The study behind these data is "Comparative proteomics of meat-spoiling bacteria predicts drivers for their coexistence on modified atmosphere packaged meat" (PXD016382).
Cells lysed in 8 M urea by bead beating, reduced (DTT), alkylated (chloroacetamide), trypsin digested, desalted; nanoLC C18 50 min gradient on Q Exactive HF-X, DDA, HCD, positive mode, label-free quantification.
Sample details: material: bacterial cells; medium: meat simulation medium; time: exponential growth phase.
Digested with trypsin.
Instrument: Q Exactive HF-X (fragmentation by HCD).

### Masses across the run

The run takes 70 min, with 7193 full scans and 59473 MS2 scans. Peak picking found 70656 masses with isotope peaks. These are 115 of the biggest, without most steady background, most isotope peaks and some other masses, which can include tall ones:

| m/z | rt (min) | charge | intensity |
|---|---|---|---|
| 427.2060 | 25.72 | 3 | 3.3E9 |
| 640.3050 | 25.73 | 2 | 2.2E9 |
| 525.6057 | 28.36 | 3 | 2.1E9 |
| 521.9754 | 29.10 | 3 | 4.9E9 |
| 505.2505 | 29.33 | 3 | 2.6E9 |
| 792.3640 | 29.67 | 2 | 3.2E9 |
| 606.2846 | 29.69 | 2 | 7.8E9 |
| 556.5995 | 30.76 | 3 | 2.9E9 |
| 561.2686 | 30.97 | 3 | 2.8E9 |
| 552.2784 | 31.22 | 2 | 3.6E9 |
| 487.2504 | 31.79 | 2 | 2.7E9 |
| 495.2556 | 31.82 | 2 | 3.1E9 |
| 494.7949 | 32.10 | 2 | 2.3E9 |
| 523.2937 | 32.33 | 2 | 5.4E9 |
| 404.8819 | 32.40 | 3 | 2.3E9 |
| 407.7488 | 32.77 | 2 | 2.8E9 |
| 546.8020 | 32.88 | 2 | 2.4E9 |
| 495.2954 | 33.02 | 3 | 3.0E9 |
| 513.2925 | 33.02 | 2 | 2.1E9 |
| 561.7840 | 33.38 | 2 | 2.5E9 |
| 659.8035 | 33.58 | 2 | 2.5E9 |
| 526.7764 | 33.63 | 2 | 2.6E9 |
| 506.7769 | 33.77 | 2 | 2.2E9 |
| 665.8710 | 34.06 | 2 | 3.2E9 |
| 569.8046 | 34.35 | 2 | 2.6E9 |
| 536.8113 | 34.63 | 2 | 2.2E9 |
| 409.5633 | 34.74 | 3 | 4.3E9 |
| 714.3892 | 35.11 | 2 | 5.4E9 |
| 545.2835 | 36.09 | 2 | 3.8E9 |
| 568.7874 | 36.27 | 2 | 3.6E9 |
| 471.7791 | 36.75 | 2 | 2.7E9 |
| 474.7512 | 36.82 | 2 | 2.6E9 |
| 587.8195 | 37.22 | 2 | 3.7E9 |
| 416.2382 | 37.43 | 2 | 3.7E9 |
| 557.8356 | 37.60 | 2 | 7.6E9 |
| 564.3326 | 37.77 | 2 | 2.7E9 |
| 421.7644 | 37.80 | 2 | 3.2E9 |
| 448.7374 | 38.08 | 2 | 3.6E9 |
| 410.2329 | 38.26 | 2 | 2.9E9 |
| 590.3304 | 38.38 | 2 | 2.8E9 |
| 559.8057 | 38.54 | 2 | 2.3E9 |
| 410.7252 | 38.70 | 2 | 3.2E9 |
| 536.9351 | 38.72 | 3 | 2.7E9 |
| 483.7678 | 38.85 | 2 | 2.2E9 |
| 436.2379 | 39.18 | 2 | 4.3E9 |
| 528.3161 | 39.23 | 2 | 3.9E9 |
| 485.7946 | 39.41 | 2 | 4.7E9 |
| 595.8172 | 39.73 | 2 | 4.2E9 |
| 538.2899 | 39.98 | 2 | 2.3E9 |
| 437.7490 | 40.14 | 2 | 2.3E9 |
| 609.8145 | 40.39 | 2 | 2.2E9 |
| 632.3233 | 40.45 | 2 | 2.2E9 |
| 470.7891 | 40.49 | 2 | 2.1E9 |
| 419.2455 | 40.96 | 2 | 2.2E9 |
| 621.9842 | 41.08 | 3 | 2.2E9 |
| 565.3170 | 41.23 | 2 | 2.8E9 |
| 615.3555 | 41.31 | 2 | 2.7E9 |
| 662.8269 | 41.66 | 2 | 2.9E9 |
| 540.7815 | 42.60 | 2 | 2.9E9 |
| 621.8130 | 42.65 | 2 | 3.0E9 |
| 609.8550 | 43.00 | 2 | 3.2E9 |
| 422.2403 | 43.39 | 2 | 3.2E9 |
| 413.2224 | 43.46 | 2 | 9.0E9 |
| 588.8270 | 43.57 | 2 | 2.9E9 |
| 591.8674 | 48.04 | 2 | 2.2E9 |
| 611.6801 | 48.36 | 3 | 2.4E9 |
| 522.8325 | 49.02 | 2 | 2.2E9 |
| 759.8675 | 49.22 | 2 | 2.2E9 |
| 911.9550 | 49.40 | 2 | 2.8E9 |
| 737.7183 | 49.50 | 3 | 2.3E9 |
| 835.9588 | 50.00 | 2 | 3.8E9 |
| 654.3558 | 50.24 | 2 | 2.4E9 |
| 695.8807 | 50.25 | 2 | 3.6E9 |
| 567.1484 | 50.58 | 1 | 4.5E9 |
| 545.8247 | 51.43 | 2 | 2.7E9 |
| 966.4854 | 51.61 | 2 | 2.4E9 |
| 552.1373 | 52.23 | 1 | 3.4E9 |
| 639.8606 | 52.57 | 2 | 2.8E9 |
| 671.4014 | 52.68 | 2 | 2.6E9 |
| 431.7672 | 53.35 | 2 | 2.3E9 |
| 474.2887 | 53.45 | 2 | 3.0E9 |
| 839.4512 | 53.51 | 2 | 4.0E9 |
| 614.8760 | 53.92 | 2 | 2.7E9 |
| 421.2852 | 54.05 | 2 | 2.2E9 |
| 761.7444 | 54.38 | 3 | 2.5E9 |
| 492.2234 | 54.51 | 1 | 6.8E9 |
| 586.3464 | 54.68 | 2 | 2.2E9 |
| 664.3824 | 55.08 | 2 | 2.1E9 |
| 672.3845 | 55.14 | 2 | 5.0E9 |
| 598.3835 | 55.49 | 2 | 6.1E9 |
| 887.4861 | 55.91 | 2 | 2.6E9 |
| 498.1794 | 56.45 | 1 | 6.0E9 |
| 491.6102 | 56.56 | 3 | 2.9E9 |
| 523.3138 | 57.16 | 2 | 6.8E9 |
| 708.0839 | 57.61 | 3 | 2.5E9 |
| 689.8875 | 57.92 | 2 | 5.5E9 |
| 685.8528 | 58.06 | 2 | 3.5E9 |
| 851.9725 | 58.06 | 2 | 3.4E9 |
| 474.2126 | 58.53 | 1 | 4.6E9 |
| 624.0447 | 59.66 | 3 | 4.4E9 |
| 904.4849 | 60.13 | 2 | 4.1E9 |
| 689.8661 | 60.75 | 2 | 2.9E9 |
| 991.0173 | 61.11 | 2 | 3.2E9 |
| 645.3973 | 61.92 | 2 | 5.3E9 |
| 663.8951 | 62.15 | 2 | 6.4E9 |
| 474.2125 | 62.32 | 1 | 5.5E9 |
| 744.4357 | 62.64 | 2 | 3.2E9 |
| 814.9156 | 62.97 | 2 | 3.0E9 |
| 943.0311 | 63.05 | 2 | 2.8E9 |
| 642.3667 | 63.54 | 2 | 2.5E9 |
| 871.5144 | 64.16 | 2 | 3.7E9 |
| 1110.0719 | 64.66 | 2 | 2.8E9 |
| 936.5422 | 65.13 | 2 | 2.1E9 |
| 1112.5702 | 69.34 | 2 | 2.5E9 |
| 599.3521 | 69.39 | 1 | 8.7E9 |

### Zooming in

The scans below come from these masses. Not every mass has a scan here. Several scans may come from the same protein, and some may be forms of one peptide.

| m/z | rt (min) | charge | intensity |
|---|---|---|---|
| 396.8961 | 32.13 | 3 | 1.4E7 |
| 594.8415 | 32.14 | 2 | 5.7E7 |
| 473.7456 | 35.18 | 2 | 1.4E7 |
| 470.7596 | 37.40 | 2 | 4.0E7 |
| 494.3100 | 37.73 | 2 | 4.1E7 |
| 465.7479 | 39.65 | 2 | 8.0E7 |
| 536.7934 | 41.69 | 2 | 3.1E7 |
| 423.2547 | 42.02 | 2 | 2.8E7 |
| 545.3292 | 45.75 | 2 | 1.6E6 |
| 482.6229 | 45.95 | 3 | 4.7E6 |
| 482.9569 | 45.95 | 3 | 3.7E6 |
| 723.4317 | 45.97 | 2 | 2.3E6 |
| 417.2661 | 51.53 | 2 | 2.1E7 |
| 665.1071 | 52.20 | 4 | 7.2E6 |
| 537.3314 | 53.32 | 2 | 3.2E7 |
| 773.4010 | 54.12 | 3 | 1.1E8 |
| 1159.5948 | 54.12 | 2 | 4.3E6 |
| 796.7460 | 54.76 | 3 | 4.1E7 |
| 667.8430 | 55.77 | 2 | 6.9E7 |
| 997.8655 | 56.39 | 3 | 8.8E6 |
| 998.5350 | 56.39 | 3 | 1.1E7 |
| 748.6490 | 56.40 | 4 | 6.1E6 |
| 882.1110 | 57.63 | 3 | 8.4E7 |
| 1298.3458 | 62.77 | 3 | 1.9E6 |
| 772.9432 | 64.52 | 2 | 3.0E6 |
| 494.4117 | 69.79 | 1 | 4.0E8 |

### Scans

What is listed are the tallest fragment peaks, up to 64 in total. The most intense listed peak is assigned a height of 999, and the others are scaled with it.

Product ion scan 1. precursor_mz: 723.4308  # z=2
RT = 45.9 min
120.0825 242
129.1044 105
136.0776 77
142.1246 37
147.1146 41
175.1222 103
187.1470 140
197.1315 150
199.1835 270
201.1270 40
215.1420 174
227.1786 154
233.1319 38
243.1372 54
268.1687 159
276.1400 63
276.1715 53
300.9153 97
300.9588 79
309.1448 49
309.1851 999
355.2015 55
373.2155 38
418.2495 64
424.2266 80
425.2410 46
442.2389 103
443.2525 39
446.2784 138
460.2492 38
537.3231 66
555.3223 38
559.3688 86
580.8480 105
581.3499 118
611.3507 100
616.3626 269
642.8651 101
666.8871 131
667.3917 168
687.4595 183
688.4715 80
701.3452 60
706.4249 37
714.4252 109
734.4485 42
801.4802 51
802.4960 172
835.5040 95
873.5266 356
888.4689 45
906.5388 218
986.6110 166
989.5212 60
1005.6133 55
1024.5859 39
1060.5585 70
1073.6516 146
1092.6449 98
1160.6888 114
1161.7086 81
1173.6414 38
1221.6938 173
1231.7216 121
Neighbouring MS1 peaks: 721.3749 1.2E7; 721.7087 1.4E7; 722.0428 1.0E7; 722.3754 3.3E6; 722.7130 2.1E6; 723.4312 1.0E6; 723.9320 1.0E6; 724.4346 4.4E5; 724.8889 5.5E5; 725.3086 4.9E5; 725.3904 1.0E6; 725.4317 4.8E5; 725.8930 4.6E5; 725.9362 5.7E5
Fragment annotation: 175.1222 y1, 187.1470 a2, 197.1315 b2-H2O, 215.1420 b2, 268.1687 b3-H2O, 276.1715 y2, 355.2015 b4-H2O, 373.2155 b4, 442.2389 b5-H2O, 446.2784 y4, 460.2492 b5, 537.3231 y10 2+, 555.3223 b6-H2O, 559.3688 y5, 580.8480 y11 2+, 581.3499 y11 2+ isotope, 616.3626 y12 2+, 666.8871 y13 2+, 667.3917 y13 2+ isotope, 687.4595 y6, 714.4252 p-H2O 2+, 802.4960 y7, 873.5266 y8, 986.6110 y9, 1073.6516 y10, 1160.6888 y11, 1231.7216 y12
Proposed sequence: LTASSIADKIGITR (confidence 99%)

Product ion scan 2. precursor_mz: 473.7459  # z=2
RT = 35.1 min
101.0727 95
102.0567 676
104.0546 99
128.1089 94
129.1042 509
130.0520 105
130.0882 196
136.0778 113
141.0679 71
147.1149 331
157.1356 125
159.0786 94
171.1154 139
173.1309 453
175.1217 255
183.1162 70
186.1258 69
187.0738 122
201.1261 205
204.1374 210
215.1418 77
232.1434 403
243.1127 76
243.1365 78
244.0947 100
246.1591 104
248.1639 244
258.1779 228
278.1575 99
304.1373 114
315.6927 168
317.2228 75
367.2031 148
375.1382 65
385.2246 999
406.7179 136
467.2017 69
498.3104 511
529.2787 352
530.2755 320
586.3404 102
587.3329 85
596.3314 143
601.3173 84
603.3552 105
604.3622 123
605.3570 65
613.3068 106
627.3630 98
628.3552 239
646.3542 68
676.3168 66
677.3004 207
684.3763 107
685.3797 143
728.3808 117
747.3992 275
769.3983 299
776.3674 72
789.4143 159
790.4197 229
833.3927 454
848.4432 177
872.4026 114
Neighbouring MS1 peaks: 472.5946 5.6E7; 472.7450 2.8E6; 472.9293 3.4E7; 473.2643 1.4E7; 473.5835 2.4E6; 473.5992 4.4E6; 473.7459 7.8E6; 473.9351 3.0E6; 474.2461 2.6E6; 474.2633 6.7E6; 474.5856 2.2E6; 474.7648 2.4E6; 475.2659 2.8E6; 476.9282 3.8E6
Fragment annotation: 104.0546 imm M, 129.1042 y1-H2O, 130.0882 y1-NH3, 136.0778 imm Y, 147.1149 y1, 171.1154 b2, 186.1258 y2-H2O, 204.1374 y2, 367.2031 y3, 613.3068 y5-CH4SO, 677.3004 y5, 769.3983 y7-CH4SO, 833.3927 y7
Proposed sequence: IGVM[+15.9949]YYGK (confidence 99%)
Probable co-eluting peptide: RIDIEGEQNITK (3+, m/z 472.59): 248.1639 y2, 385.2246 b3, 498.3104 b4, 603.3552 y5, 684.3763 b6

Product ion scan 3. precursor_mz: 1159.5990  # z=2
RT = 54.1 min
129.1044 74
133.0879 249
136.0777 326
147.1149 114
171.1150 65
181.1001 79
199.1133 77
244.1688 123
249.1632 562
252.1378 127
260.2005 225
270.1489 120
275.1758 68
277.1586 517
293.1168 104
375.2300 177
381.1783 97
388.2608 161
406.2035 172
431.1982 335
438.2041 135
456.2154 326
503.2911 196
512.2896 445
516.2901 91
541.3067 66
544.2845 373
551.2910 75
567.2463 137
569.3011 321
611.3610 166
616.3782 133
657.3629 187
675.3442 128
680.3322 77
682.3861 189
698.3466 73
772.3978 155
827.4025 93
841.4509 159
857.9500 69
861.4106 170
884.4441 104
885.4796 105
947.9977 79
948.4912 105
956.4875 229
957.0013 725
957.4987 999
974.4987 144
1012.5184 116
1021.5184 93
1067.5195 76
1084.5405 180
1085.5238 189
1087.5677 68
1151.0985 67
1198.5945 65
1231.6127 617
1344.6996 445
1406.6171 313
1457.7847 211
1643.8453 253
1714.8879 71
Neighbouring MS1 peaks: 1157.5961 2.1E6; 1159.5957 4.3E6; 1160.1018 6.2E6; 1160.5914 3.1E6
Fragment annotation: 129.1044 y1-H2O, 136.0777 imm Y, 147.1149 y1, 249.1632 a2, 252.1378 internal-PTA-H2O, 260.2005 y2, 270.1489 internal-PTA, 277.1586 b2, 293.1168 internal-YE, 375.2300 y3, 406.2035 b3, 456.2154 internal-PTAGE, 503.2911 internal-EIIF, 512.2896 y4, 569.3011 internal-PTAGEI, 611.3610 y5, 675.3442 b6, 841.4509 y7, 857.9500 y15 2+, 861.4106 b8, 947.9977 y17-H2O 2+, 948.4912 y17-NH3 2+, 956.4875 b9-H2O, 957.0013 y17 2+, 957.4987 y17 2+ isotope, 974.4987 b9, 1012.5184 y18-H2O 2+, 1021.5184 y18 2+, 1067.5195 y9-NH3, 1084.5405 y9, 1231.6127 y10, 1344.6996 y11, 1457.7847 y12, 1643.8453 y14, 1714.8879 y15
Proposed sequence: LYEPTAGEIIFQDTEVHDIK (confidence 99%)

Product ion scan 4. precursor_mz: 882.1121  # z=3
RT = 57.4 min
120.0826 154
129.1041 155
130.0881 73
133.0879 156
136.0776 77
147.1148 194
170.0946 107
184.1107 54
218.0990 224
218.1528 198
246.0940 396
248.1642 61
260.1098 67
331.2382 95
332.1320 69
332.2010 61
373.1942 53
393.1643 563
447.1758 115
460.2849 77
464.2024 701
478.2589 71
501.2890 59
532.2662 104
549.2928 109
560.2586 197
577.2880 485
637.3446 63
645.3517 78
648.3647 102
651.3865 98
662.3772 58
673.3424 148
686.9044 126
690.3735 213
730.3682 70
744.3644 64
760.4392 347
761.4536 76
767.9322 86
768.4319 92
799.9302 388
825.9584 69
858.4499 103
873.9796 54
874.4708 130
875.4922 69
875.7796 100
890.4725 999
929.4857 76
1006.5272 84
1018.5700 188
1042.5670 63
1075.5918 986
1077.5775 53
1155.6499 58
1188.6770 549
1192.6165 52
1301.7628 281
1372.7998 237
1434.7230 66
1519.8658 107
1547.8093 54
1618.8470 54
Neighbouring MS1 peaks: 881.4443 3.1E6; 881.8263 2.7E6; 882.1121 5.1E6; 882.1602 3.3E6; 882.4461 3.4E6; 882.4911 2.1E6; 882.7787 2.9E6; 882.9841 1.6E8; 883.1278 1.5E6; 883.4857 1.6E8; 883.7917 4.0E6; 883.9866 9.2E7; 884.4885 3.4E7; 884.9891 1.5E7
Fragment annotation: 120.0826 imm F, 129.1041 y1-H2O, 130.0881 y1-NH3, 136.0776 imm Y, 147.1148 y1, 248.1642 y2, 260.1098 b2, 373.1942 b3, 478.2589 y4, 648.3647 y6, 761.4536 y7, 874.4708 y8-H2O, 875.7796 p-H2O 3+, 1006.5272 y9, 1077.5775 y10, 1192.6165 y21 2+
Proposed sequence: QMLVDERFPADYTANMLGITETK with an M+1 precursor (confidence 90%)

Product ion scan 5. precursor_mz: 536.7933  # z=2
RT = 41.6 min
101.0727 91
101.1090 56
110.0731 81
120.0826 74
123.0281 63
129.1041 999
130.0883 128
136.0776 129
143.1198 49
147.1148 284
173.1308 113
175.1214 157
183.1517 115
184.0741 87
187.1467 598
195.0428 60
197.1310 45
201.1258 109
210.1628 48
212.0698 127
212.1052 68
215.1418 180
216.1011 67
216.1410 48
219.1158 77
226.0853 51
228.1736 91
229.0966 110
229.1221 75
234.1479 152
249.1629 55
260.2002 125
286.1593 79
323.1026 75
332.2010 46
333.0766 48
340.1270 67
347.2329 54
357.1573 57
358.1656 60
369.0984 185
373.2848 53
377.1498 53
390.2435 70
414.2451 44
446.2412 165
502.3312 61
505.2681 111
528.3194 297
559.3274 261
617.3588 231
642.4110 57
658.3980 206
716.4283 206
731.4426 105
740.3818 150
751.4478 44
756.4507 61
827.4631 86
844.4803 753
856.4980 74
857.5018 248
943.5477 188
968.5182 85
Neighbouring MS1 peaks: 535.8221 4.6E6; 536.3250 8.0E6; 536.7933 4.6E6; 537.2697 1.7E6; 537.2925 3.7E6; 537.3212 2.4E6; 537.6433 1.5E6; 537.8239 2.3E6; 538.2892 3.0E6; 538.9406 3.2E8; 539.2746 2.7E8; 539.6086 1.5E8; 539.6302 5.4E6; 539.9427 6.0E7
Fragment annotation: 101.0727 imm Q, 101.1090 imm K, 129.1041 y1-H2O, 130.0883 y1-NH3, 147.1148 y1, 212.0698 b2-NH3, 229.0966 b2, 260.2002 y2, 340.1270 b3-NH3, 357.1573 b3, 358.1656 internal-DEL, 373.2848 y3, 502.3312 y4, 617.3588 y5, 716.4283 y6, 827.4631 y7-NH3, 844.4803 y7
Proposed sequence: NNQVDELLK (confidence 99%)
Probable co-eluting peptide: KVWVIGVDR (2+, m/z 536.33): 175.1214 y1, 228.1736 b2, 446.2412 y4, 559.3274 y5, 658.3980 y6, 943.5477 y8

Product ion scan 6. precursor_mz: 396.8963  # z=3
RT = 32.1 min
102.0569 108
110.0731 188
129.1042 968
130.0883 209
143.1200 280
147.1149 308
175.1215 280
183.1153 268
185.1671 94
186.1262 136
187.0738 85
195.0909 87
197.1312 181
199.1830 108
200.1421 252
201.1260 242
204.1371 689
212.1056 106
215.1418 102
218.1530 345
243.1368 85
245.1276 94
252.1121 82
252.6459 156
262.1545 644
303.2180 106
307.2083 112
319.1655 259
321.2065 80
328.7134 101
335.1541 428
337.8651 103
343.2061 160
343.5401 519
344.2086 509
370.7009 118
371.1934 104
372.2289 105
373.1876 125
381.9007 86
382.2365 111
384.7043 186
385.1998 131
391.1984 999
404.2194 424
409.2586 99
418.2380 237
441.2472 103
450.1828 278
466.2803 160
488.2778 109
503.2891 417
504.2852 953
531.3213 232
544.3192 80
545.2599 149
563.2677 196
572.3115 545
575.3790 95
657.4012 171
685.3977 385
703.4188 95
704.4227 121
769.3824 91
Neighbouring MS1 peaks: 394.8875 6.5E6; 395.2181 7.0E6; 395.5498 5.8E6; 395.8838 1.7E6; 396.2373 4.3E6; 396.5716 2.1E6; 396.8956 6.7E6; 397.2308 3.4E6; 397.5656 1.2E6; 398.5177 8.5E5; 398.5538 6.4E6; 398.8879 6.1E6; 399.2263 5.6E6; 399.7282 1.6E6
Fragment annotation: 102.0569 imm E, 175.1215 y1, 245.1276 y2-NH3, 252.6459 y4 2+, 262.1545 y2, 343.2061 b7 2+, 373.1876 y3-H2O, 391.1984 y3, 504.2852 y4, 544.3192 a6, 572.3115 b6, 657.4012 a7, 685.3977 b7
Proposed sequence: KLESGGIIESR (confidence 99%)

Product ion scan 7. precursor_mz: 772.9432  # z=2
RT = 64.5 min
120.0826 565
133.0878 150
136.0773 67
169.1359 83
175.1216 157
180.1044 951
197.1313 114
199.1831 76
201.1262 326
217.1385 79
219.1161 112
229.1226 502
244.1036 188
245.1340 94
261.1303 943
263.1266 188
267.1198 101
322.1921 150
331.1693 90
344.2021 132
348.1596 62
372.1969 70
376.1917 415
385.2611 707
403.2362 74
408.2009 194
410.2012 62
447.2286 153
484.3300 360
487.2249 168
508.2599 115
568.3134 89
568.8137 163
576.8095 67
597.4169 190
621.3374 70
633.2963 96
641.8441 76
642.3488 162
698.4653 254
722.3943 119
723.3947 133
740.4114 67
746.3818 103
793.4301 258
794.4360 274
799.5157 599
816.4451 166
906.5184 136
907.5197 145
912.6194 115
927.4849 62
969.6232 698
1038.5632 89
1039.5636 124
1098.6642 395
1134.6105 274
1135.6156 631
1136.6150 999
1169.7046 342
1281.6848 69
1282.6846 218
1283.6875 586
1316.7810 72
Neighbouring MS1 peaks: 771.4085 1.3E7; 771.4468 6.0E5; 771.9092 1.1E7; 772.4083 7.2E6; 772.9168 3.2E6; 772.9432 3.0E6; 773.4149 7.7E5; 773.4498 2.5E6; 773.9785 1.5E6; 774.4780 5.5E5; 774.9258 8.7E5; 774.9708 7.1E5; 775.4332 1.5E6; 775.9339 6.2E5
Fragment annotation: 120.0826 imm F, 175.1216 y1, 201.1262 a2, 229.1226 b2, 348.1596 internal-FAE, 376.1917 b3, 385.2611 y3, 447.2286 b4, 484.3300 y4, 597.4169 y5, 633.2963 b6, 698.4653 y6, 746.3818 b7, 799.5157 y7, 969.6232 y9, 1098.6642 y10, 1169.7046 y11, 1316.7810 y12
Proposed sequence: DLFAEGLTTIVPIR (confidence 90%)
Probable co-eluting peptide: IM[+15.9949]FPMIATLGEFR (2+, m/z 771.41): 261.1303 b2, 322.1921 y2, 408.2009 b3, 508.2599 y4, 722.3943 y6, 793.4301 y7, 906.5184 y8, 1134.6105 y10, 1281.6848 y11

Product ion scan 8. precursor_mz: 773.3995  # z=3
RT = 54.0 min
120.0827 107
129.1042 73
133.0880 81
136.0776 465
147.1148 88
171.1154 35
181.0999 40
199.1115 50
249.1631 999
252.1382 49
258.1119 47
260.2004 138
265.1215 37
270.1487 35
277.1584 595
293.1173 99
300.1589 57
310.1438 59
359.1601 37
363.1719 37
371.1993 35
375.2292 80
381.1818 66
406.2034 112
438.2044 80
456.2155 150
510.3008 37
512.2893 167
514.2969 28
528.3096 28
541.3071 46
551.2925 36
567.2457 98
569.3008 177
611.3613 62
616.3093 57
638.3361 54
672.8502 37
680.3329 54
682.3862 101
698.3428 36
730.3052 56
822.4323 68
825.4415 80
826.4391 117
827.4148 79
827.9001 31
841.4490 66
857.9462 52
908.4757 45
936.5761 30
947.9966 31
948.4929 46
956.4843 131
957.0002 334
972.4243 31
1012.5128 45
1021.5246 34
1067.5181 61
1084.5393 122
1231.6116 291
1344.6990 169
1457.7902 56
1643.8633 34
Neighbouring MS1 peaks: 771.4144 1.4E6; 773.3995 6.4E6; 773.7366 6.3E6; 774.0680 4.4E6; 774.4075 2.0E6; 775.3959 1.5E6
The same neutral mass as scan 3, in a different charge state and at about the same time. Recurring here: scan 3's y9, y10, y11, y12, y14, y15 2+, y17 2+ and y18 2+.
Fragment annotation: 120.0827 imm F, 129.1042 y1-H2O, 136.0776 imm Y, 147.1148 y1, 171.1154 internal-PT-CO, 181.0999 internal-PT-H2O, 199.1115 internal-PT, 249.1631 a2, 252.1382 internal-PTA-H2O, 258.1119 internal-AGE, 260.2004 y2, 265.1215 internal-YE-CO, 270.1487 internal-PTA, 277.1584 b2, 293.1173 internal-YE, 300.1589 internal-GEI, 359.1601 internal-TAGE, 371.1993 internal-AGEI, 375.2292 y3, 406.2034 b3, 456.2155 internal-PTAGE, 512.2893 y4, 569.3008 internal-PTAGEI, 611.3613 y5, 616.3093 y10 2+, 638.3361 y17 3+, 672.8502 y11 2+, 822.4323 y14 2+, 841.4490 y7, 857.9462 y15 2+, 908.4757 y16 2+, 947.9966 y17-H2O 2+, 948.4929 y17-NH3 2+, 956.4843 y8, 957.0002 y17 2+, 1012.5128 y18-H2O 2+, 1021.5246 y18 2+, 1067.5181 y9-NH3, 1084.5393 y9, 1231.6116 y10, 1344.6990 y11, 1457.7902 y12, 1643.8633 y14
Proposed sequence: LYEPTAGEIIFQDTEVHDIK (confidence 99%)

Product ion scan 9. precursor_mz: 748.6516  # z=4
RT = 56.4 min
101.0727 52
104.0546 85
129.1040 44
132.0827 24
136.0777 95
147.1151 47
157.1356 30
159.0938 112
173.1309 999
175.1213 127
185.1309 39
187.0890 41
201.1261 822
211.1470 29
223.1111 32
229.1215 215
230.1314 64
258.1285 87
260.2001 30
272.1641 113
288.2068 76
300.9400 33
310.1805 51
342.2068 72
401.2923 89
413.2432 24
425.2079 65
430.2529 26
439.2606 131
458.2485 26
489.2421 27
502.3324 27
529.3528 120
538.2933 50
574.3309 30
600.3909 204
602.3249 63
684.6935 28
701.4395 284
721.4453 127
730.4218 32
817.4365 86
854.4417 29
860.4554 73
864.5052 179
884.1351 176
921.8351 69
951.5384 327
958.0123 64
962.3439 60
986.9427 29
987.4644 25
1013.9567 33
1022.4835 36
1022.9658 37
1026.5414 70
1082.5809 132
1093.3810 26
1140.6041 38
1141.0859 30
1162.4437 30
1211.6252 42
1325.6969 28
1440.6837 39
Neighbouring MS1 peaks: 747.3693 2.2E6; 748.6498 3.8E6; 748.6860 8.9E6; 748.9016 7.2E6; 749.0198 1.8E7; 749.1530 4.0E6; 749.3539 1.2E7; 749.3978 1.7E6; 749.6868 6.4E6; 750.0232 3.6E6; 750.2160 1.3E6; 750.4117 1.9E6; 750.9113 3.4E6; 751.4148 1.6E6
Relative to scan 5, this peptide measures about 1919.01 Da heavier. Shared peaks include scan 5's y1, y2 and y4.
Fragment annotation: 101.0727 imm Q, 129.1040 y1-H2O, 147.1151 y1, 201.1261 a2, 229.1215 b2, 260.2001 y2, 342.2068 b3, 413.2432 b4, 502.3324 y4, 684.6935 y19 3+, 817.4365 y23 3+, 860.4554 y24 3+, 884.1351 y25 3+, 921.8351 y26 3+, 958.0123 y18 2+, 1026.5414 y19 2+, 1140.6041 y21 2+, 1325.6969 y25 2+
Proposed sequence: DIIAEGIDIHGLAASTADRNNQVDELLK (confidence 90%)

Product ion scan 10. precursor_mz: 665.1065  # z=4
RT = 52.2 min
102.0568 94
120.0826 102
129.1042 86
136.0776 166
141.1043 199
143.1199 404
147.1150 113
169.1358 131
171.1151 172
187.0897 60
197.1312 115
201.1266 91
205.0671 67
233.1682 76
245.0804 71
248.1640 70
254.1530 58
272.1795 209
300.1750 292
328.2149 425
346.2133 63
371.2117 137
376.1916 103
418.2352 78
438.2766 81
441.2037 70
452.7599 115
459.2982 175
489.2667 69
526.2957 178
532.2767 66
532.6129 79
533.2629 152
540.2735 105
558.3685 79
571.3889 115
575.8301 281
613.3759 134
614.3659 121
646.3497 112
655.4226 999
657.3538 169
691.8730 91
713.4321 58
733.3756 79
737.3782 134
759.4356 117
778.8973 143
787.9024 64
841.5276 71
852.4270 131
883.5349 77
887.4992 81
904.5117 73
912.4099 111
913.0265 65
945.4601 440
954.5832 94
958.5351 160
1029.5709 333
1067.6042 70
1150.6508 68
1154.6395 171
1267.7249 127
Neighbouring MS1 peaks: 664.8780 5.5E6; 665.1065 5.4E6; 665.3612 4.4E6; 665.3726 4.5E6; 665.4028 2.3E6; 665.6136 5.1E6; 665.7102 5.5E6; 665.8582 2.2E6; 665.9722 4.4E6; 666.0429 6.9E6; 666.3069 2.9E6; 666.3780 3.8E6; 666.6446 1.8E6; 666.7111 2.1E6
Fragment annotation: 102.0568 imm E, 120.0826 imm F, 129.1042 y1-H2O, 136.0776 imm Y, 147.1150 y1, 169.1358 internal-PV-CO, 197.1312 internal-PV, 201.1266 y2-NH3, 328.2149 y6 2+, 346.2133 y3, 438.2766 internal-PVLQ, 452.7599 b8 2+, 459.2982 y4, 526.2957 b9 2+, 558.3685 y5, 575.8301 b10 2+, 613.3759 b5, 655.4226 y6, 737.3782 b12 2+, 778.8973 b13-H2O 2+, 787.9024 b13 2+, 852.4270 b14 2+, 883.5349 y8, 904.5117 b8, 945.4601 b16 2+, 954.5832 y9, 1150.6508 b10
Proposed sequence: LREITPGHFVYC[+57.0215]TEADIPVLQAK (confidence 99%)

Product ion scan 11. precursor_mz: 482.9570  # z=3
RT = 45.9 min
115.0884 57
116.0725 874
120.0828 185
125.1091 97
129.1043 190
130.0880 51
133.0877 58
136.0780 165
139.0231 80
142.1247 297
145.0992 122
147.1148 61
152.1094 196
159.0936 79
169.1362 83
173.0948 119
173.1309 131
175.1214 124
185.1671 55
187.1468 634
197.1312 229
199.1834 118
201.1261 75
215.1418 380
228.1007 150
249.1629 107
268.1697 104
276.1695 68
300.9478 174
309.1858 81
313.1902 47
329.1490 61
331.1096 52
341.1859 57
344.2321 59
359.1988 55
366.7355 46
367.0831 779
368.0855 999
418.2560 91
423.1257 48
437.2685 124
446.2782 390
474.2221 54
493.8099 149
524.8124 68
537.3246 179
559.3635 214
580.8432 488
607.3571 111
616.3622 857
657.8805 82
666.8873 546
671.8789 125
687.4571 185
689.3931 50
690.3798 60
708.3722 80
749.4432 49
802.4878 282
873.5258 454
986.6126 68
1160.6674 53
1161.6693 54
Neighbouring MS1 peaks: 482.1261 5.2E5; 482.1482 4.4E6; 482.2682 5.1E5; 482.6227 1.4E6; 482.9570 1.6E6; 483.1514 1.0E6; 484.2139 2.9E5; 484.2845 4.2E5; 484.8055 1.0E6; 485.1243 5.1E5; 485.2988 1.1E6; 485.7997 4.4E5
Fragment annotation: 145.0992 internal-TA-CO, 173.0948 internal-TA, 173.1309 internal-SI-CO, 175.1214 y1, 187.1468 a2, 197.1312 b2-H2O, 201.1261 internal-SI, 215.1418 b2, 268.1697 b3-H2O, 276.1695 y2, 344.2321 y6 2+, 359.1988 internal-ASSI, 437.2685 y8 2+, 446.2782 y4, 493.8099 y9 2+, 537.3246 y10 2+, 559.3635 y5, 580.8432 y11 2+, 607.3571 y12-H2O 2+, 616.3622 y12 2+, 657.8805 y13-H2O 2+, 666.8873 y13 2+, 687.4571 y6, 802.4878 y7, 873.5258 y8, 986.6126 y9
Proposed sequence: LTASSIADKIGITR with an M+1 precursor (confidence 99%)

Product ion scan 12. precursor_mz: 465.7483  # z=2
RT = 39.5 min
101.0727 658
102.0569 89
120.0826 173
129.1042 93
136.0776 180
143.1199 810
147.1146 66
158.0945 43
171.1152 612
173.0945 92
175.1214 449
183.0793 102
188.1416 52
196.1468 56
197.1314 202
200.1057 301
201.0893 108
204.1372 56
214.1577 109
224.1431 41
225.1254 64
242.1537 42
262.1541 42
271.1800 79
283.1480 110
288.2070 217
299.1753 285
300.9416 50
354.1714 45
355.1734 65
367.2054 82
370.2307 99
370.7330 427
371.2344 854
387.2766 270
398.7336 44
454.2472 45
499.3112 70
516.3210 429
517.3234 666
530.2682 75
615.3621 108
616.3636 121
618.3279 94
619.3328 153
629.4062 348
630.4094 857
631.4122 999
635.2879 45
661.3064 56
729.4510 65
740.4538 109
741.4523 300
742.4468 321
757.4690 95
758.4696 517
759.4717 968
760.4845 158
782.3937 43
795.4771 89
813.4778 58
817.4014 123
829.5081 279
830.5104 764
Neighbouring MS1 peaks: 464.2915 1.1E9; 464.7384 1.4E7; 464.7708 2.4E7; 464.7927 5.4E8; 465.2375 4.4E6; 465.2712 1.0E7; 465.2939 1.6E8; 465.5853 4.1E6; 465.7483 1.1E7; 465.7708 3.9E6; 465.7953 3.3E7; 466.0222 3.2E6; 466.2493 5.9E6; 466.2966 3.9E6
Relative to scan 2, the neutral mass is about 16.00 Da lighter. The peaks in common include that scan's b2, y1, y2 and y3. Moved by the same mass: that scan's y5 to 661.3064, y7 to 817.4014.
Fragment annotation: 129.1042 y1-H2O, 136.0776 imm Y, 143.1199 a2, 147.1146 y1, 171.1152 b2, 204.1372 y2, 367.2054 y3, 530.2682 y4, 661.3064 y5, 817.4014 y7
Proposed sequence: IGVMYYGK (confidence 90%)
Probable co-eluting peptide: VAQIEVIR (2+, m/z 464.29): 175.1214 y1, 288.2070 y2, 299.1753 b3, 387.2766 y3, 516.3210 y4, 629.4062 y5, 757.4690 y6

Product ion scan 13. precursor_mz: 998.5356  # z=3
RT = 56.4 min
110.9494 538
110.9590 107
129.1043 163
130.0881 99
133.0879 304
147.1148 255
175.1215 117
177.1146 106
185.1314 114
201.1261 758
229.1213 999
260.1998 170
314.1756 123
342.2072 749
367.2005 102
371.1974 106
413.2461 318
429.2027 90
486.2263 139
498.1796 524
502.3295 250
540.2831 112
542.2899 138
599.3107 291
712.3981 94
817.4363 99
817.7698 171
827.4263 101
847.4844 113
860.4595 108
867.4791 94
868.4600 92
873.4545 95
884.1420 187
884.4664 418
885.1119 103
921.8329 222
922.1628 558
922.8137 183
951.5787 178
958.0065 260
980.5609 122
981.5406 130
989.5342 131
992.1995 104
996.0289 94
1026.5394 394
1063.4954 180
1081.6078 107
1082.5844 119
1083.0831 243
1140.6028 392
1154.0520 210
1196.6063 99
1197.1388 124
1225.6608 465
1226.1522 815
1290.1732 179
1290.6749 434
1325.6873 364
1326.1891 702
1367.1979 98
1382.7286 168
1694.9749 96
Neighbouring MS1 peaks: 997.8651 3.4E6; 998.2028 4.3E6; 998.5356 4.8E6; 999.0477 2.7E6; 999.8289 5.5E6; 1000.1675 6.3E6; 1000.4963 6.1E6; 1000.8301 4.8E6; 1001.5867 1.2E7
Fragment annotation: 129.1043 y1-H2O, 130.0881 y1-NH3, 147.1148 y1, 185.1314 internal-IA, 201.1261 a2, 229.1213 b2, 260.1998 y2, 314.1756 internal-IAE, 342.2072 b3, 371.1974 internal-IAEG, 413.2461 b4, 502.3295 y4, 542.2899 b5, 599.3107 b6, 712.3981 b7, 827.4263 b8, 873.4545 b18-H2O 2+, 958.0065 y18 2+, 1026.5394 y19 2+, 1083.0831 y20 2+, 1140.6028 y21 2+, 1197.1388 y22 2+, 1225.6608 y23 2+, 1226.1522 y23 2+ isotope, 1290.1732 y24 2+, 1290.6749 y24 2+ isotope, 1325.6873 y25 2+, 1326.1891 y25 2+ isotope
Proposed sequence: DIIAEGIDIHGLAASTADRNNQVDELLK with an M+2 precursor (confidence 90%)

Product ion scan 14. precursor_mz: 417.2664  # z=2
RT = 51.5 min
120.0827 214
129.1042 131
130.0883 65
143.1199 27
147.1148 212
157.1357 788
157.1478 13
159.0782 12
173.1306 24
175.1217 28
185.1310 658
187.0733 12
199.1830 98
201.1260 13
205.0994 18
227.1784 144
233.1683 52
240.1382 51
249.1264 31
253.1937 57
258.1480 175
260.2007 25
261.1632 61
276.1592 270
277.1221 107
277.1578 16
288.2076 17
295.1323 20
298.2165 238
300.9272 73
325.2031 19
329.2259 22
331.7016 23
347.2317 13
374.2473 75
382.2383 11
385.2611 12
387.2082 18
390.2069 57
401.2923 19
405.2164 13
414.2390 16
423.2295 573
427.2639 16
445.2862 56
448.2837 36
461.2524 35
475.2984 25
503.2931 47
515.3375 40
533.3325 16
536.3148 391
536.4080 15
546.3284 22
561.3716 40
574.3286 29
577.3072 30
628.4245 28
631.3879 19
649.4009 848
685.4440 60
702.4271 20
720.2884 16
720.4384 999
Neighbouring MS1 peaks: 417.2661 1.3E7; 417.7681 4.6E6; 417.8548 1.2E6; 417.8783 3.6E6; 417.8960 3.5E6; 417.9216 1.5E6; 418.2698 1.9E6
Fragment annotation: 120.0827 imm F, 129.1042 y1-H2O, 130.0883 y1-NH3, 147.1148 y1, 157.1357 a2, 185.1310 b2, 199.1830 internal-LI-CO, 227.1784 internal-LI, 233.1683 internal-FI-CO, 249.1264 internal-EF-CO, 260.2007 y2, 261.1632 internal-FI, 277.1221 internal-EF, 298.2165 b3, 325.2031 y5 2+, 390.2069 internal-IEF, 427.2639 b4, 503.2931 internal-LIEF, 536.3148 y4, 574.3286 b5, 631.3879 y5-H2O, 649.4009 y5
Proposed sequence: ALIEFIK (confidence 60%); or something unlisted (confidence 40%)
Probable co-eluting peptide: FGLNIIR (2+, m/z 416.76): 175.1217 y1, 205.0994 b2, 288.2076 y2, 401.2923 y3, 515.3375 y4, 628.4245 y5, 685.4440 y6

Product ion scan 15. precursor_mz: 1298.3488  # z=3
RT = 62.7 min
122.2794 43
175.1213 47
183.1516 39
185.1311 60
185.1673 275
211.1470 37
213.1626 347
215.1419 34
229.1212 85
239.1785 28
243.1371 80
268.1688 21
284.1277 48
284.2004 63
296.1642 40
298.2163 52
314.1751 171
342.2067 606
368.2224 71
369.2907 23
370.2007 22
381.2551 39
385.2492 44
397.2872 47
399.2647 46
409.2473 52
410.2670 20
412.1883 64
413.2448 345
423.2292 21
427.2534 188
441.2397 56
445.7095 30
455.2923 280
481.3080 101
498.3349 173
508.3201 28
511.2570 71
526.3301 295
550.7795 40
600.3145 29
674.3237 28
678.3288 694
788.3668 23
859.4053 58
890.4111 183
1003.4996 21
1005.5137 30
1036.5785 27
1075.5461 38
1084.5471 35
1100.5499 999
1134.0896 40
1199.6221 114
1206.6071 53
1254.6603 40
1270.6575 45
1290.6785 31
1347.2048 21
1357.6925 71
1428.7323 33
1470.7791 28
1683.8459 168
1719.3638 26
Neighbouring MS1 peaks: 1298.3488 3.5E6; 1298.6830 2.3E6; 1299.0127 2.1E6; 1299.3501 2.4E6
Fragment annotation: 175.1213 y1, 183.1516 internal-PL-CO, 185.1311 internal-LA, 185.1673 a2, 211.1470 internal-PL, 213.1626 b2, 215.1419 internal-EL-CO, 229.1212 internal-VE, 243.1371 internal-EL, 268.1688 internal-AVP, 284.1277 internal-PAD, 296.1642 internal-ELA-H2O, 314.1751 internal-ELA, 342.2067 b3, 381.2551 internal-AVPL, 385.2492 internal-LLSA, 412.1883 internal-PADQ, 413.2448 internal-VELA, 423.2292 internal-PLPD, 445.7095 y7 2+, 455.2923 b4, 498.3349 a5, 508.3201 b5-H2O, 511.2570 internal-PADQV, 526.3301 b5, 550.7795 y9 2+, 600.3145 y10 2+, 674.3237 internal-PADQVY, 678.3288 y5, 890.4111 y7, 1003.4996 y8, 1036.5785 b10, 1100.5499 y9, 1254.6603 y22 2+, 1270.6575 y11, 1347.2048 b25 2+, 1357.6925 y12, 1428.7323 y25 2+, 1470.7791 y13, 1683.8459 y30 2+, 1719.3638 y31 2+
Proposed sequence: LVELAPADQVYNAPLHPYTESLLSAVPLPDPNYER with an M+1 precursor (confidence 90%)

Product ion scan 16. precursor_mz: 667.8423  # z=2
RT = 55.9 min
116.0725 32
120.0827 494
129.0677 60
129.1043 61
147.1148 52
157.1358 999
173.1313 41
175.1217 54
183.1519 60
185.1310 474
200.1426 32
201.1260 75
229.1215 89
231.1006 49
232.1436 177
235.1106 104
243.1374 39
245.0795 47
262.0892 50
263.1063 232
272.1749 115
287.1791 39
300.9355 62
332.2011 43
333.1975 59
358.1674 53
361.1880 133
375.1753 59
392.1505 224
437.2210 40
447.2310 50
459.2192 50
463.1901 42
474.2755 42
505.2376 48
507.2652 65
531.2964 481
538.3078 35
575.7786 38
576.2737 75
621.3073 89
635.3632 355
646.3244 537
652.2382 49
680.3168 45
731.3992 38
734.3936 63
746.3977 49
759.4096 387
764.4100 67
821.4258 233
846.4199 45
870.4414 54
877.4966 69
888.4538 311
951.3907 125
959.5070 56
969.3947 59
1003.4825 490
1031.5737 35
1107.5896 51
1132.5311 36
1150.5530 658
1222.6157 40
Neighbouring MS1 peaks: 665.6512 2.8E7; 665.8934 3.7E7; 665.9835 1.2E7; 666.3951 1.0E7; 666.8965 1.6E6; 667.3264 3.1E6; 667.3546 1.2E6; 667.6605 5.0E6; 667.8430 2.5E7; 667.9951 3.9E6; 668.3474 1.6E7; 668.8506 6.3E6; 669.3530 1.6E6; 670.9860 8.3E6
Fragment annotation: 120.0827 imm F, 157.1358 a2, 175.1217 y1, 185.1310 b2, 232.1436 y2, 235.1106 internal-FD-CO, 243.1374 internal-EL, 245.0795 internal-DE, 263.1063 internal-FD, 332.2011 b3, 358.1674 internal-DEL, 361.1880 y3, 392.1505 internal-FDE, 447.2310 b4, 474.2755 y4, 505.2376 internal-IFDE, 531.2964 y5, 575.7786 y10 2+, 576.2737 b5, 646.3244 y6, 759.4096 y7, 870.4414 y8-H2O, 888.4538 y8, 1003.4825 y9, 1150.5530 y10
Proposed sequence: AIFDELDGLEGR (confidence 99%)
Probable co-eluting peptide: IDTELEPPFFK (2+, m/z 668.35): 147.1148 y1, 229.1215 b2, 538.3078 y4, 635.3632 y5, 764.4100 y6, 877.4966 y7, 1107.5896 y9, 1222.6157 y10

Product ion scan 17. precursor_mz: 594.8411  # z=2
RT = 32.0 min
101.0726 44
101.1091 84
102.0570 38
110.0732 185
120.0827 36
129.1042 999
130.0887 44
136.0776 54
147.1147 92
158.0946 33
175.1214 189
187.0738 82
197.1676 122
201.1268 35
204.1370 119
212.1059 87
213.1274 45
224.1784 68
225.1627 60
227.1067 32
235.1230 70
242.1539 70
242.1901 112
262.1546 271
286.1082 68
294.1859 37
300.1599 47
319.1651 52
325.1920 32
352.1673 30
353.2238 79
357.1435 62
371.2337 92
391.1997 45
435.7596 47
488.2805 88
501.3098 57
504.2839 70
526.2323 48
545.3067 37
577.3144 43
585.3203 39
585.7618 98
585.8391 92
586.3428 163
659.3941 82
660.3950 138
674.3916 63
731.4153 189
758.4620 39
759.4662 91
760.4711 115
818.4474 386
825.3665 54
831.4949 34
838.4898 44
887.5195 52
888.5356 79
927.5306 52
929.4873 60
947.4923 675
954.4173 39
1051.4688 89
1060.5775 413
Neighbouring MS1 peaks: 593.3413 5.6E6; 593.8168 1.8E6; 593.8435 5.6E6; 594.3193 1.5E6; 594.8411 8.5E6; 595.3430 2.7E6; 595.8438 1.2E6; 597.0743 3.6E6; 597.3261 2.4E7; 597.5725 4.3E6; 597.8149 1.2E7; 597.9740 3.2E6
The same neutral mass as scan 6, at another charge and at about the same time. Recurring here: that scan's y1, y2, y3 and y4.
Fragment annotation: 101.1091 a1, 102.0570 imm E, 158.0946 y1-NH3, 175.1214 y1, 224.1784 b2-H2O, 225.1627 b2-NH3, 242.1901 b2, 262.1546 y2, 353.2238 b3-H2O, 371.2337 b3, 391.1997 y3, 504.2839 y4, 585.8391 p-H2O 2+, 674.3916 y6, 731.4153 y7, 818.4474 y8, 927.5306 b9, 929.4873 y9-H2O, 947.4923 y9, 1060.5775 y10
Proposed sequence: KLESGGIIESR (confidence 99%)

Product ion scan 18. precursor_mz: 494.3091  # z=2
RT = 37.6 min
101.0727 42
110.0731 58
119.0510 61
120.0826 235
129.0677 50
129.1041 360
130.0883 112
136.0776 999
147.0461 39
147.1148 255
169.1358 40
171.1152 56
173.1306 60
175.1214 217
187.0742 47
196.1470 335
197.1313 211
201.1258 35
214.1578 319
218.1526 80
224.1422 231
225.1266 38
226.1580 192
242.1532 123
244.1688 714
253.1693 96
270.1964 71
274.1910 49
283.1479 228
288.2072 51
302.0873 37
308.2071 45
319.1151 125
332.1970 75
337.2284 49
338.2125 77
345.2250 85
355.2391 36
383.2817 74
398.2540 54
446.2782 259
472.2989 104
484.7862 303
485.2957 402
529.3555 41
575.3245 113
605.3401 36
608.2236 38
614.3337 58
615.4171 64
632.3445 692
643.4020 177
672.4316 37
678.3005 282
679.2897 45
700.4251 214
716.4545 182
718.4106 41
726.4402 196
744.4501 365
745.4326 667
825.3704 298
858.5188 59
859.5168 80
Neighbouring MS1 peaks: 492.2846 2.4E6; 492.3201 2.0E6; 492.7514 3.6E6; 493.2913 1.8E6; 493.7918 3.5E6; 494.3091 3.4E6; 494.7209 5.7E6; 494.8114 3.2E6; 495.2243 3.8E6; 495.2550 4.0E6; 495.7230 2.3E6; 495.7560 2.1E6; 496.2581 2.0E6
Fragment annotation: 129.1041 y1-H2O, 130.0883 y1-NH3, 136.0776 imm Y, 147.1148 y1, 226.1580 y2-H2O, 244.1688 y2, 253.1693 b2-NH3, 270.1964 b2, 383.2817 b3, 605.3401 y5, 643.4020 b5, 716.4545 a6, 726.4402 b6-H2O, 744.4501 b6
Proposed sequence: IRIPYTPK (confidence 99%)
Probable co-eluting peptide: QLLGETAVR (2+, m/z 493.79): 175.1214 y1, 242.1532 b2, 274.1910 y2, 355.2391 b3, 446.2782 y4, 575.3245 y5, 632.3445 y6, 745.4326 y7, 858.5188 y8

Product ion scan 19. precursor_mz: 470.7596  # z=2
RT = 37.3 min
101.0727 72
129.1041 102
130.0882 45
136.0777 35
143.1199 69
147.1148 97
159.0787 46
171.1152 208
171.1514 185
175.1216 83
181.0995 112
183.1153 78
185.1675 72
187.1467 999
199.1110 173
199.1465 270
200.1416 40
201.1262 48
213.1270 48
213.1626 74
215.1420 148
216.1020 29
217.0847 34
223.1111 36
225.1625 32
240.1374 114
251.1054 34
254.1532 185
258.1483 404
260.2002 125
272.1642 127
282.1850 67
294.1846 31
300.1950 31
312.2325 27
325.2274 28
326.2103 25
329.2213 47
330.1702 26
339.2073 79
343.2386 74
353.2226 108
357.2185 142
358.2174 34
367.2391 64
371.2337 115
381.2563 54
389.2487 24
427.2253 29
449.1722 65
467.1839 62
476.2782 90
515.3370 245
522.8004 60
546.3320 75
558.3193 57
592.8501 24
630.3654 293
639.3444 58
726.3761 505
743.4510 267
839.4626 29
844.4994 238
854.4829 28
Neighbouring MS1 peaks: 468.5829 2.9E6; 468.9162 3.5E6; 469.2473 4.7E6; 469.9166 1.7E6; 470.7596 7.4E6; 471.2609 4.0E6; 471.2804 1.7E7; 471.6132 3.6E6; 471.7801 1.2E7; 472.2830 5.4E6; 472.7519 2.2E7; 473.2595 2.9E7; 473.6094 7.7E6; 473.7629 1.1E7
Fragment annotation: 129.1041 y1-H2O, 130.0882 y1-NH3, 136.0777 imm Y, 147.1148 y1, 187.1467 a2, 215.1420 b2, 260.2002 y2, 330.1702 internal-SEL, 371.2337 y3-H2O, 389.2487 y3, 467.1839 internal-SYSE, 476.2782 y4, 639.3444 y5, 726.3761 y6, 839.4626 y7
Proposed sequence: TLSYSELK (confidence 99%)

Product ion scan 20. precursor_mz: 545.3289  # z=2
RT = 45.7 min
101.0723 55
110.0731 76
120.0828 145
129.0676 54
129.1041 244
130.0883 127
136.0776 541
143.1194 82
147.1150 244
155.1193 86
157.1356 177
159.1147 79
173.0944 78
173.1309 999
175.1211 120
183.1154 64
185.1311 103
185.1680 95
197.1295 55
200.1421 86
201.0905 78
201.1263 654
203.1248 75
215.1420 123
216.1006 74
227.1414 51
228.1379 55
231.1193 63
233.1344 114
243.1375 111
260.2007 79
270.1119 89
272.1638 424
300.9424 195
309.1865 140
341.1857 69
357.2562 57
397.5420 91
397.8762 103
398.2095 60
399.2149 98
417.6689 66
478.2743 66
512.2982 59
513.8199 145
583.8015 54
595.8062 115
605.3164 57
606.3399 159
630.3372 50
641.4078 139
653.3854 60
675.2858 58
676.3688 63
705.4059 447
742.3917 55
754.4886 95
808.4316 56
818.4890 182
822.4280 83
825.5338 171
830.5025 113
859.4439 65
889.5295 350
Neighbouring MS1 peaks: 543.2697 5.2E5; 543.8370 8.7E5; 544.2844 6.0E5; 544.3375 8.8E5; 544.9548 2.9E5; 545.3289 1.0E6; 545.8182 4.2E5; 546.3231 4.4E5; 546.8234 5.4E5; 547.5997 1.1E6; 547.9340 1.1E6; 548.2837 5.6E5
Fragment annotation: 101.0723 imm Q, 129.1041 y1-H2O, 130.0883 y1-NH3, 147.1150 y1, 157.1356 internal-LA-CO, 173.1309 a2, 183.1154 b2-H2O, 185.1311 internal-LA, 200.1421 internal-VQ-CO, 201.1263 b2, 228.1379 internal-VQ, 260.2007 y2, 272.1638 b3, 478.2743 y4, 606.3399 y5, 641.4078 y6-CH4SO, 705.4059 y6, 742.3917 b7-NH3, 754.4886 y7-CH4SO, 818.4890 y7, 825.5338 y8-CH4SO, 889.5295 y8
Proposed sequence: SLAIVQM[+15.9949]AIK (confidence 99%)

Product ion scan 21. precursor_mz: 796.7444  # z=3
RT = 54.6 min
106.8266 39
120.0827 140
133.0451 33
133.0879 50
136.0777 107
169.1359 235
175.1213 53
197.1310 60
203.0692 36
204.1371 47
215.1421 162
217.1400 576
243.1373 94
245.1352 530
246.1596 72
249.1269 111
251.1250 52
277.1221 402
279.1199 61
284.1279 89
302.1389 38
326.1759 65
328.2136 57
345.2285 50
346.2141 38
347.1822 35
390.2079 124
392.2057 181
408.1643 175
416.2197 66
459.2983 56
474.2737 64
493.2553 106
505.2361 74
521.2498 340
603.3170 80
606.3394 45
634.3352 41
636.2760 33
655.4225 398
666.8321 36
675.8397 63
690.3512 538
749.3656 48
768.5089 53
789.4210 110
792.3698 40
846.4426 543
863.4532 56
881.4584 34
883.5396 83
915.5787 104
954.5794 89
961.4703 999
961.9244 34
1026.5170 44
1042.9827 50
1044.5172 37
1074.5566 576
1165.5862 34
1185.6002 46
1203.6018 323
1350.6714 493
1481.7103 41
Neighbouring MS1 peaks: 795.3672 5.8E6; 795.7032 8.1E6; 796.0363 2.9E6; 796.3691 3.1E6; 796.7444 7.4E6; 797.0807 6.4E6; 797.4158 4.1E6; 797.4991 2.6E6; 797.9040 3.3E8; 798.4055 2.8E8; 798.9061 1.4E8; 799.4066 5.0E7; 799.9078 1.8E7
Compared with scan 10, this peptide measures about 269.19 Da lighter. Recurring here: scan 10's y3, y4, y6, y6 2+, y8 and y9. Shifted by that mass: that scan's b10 to 881.4584 (b8 here).
Fragment annotation: 120.0827 imm F, 133.0451 imm C(cam), 136.0777 imm Y, 215.1421 a2, 243.1373 b2, 326.1759 b3-H2O, 328.2136 y6 2+, 346.2141 y3, 459.2983 y4, 655.4225 y6, 768.5089 y7, 863.4532 b8-H2O, 881.4584 b8, 883.5396 y8, 954.5794 y9, 1026.5170 b9-H2O, 1044.5172 b9
Proposed sequence: EITPGHFVYC[+57.0215]TEADIPVLQAK (confidence 90%)

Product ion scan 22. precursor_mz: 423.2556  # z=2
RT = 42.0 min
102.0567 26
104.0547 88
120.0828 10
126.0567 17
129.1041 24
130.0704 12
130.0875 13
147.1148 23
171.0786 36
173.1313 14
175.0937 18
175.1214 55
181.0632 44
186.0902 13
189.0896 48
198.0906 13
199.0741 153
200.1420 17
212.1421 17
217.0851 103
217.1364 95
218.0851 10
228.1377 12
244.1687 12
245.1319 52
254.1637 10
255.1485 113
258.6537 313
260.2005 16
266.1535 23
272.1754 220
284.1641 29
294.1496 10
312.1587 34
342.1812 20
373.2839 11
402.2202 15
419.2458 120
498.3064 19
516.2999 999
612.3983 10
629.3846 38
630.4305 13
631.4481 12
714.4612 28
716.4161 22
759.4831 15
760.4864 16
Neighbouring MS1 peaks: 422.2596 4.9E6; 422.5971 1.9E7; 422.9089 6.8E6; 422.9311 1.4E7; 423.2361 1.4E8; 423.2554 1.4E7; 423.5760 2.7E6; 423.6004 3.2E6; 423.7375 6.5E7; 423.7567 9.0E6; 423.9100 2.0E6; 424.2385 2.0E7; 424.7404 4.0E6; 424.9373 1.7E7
Fragment annotation: 104.0547 imm M, 130.0875 y1-NH3, 147.1148 y1, 260.2005 y2, 373.2839 y3, 714.4612 y6
Proposed sequence: MNNLLLK (confidence 90%)

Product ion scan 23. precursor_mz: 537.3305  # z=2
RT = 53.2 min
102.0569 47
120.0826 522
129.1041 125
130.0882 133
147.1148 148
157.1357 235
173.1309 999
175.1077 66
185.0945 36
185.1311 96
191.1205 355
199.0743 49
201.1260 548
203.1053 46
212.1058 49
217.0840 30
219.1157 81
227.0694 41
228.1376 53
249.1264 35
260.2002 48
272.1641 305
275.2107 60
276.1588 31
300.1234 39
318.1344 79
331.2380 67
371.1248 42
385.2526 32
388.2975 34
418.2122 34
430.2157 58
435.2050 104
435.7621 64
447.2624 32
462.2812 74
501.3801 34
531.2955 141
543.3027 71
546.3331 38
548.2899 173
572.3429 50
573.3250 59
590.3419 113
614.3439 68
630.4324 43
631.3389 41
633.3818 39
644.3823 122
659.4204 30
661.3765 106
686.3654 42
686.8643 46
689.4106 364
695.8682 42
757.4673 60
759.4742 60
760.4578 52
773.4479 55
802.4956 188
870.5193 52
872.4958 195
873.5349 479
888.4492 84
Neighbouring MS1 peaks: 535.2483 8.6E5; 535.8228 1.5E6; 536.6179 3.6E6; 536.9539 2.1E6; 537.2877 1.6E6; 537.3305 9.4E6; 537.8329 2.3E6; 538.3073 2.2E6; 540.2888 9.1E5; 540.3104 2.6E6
Relative to scan 20, this peptide measures about 16.00 Da lighter. Recurring here: that scan's b2, b3, y1 and y2. Moved by the same mass: that scan's y4 to 462.2812, y5 to 590.3419, y6 to 689.4106, y7 to 802.4956, y8 to 873.5349.
Fragment annotation: 129.1041 y1-H2O, 130.0882 y1-NH3, 147.1148 y1, 157.1357 internal-LA-CO, 173.1309 a2, 185.1311 internal-LA, 201.1260 b2, 228.1376 internal-VQ, 260.2002 y2, 272.1641 b3, 331.2380 y3, 385.2526 b4, 430.2157 internal-VQMA, 462.2812 y4, 590.3419 y5, 689.4106 y6, 802.4956 y7, 873.5349 y8
Proposed sequence: SLAIVQMAIK (confidence 99%)

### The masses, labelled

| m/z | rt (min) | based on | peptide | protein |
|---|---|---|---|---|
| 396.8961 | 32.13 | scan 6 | KLESGGIIESR | codY |
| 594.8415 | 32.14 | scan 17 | KLESGGIIESR | codY |
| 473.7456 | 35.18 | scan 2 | IGVM[+15.9949]YYGK | ABC transporter ATP-binding protein (A0A5F0N166) |
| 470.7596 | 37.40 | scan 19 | TLSYSELK | codY |
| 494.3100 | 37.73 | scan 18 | IRIPYTPK | ABC transporter ATP-binding protein (A0A5F0N166) |
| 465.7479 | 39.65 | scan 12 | IGVMYYGK | ABC transporter ATP-binding protein (A0A5F0N166) |
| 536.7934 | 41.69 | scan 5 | NNQVDELLK | ABC transporter ATP-binding protein (A0A5F0N166) |
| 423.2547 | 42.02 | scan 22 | MNNLLLK | codY |
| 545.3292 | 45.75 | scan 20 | SLAIVQM[+15.9949]AIK | codY |
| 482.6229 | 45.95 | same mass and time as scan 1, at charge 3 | LTASSIADKIGITR | codY |
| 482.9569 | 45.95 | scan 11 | LTASSIADKIGITR with an M+1 precursor | codY |
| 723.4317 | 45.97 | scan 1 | LTASSIADKIGITR | codY |
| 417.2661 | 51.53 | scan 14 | ALIEFIK (uncertain) | mfd, if the peptide is right |
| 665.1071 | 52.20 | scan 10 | LREITPGHFVYC[+57.0215]TEADIPVLQAK | ABC transporter ATP-binding protein (A0A5F0N166) |
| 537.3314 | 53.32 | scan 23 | SLAIVQMAIK | codY |
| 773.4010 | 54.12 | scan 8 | LYEPTAGEIIFQDTEVHDIK | ABC transporter ATP-binding protein (A0A5F0N166) |
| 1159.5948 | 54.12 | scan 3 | LYEPTAGEIIFQDTEVHDIK | ABC transporter ATP-binding protein (A0A5F0N166) |
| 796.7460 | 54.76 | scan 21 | EITPGHFVYC[+57.0215]TEADIPVLQAK | ABC transporter ATP-binding protein (A0A5F0N166) |
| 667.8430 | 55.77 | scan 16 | AIFDELDGLEGR | codY |
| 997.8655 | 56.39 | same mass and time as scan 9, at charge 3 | DIIAEGIDIHGLAASTADRNNQVDELLK | ABC transporter ATP-binding protein (A0A5F0N166) |
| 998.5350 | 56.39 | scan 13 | DIIAEGIDIHGLAASTADRNNQVDELLK with an M+2 precursor | ABC transporter ATP-binding protein (A0A5F0N166) |
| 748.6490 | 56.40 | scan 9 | DIIAEGIDIHGLAASTADRNNQVDELLK | ABC transporter ATP-binding protein (A0A5F0N166) |
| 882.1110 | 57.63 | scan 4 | QMLVDERFPADYTANMLGITETK with an M+1 precursor | codY |
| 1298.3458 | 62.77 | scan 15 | LVELAPADQVYNAPLHPYTESLLSAVPLPDPNYER with an M+1 precursor | ABC transporter ATP-binding protein (A0A5F0N166) |
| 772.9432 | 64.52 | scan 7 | DLFAEGLTTIVPIR | codY |
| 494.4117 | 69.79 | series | likely an ethoxylated polymer, in a series 44.026 Da apart in neutral mass | - |

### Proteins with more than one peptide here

- Scans 1, 4, 6, 7, 11, 16, 17, 19, 20, 22 and 23: 8 peptides of Global transcriptional regulator CodY (codY, A0A2R8A0Y0). These scans cover residues 1-7, 70-92, 110-123, 174-191, 195-220 and 229-239 of its 265 residues.
- Scans 2, 3, 5, 8, 9, 10, 12, 13, 15, 18 and 21: 8 peptides of ABC transporter ATP-binding protein (CKN69_08160, A0A5F0N166). These scans cover residues 61-80, 111-138, 224-266, 269-276 and 285-307 of its 313 residues.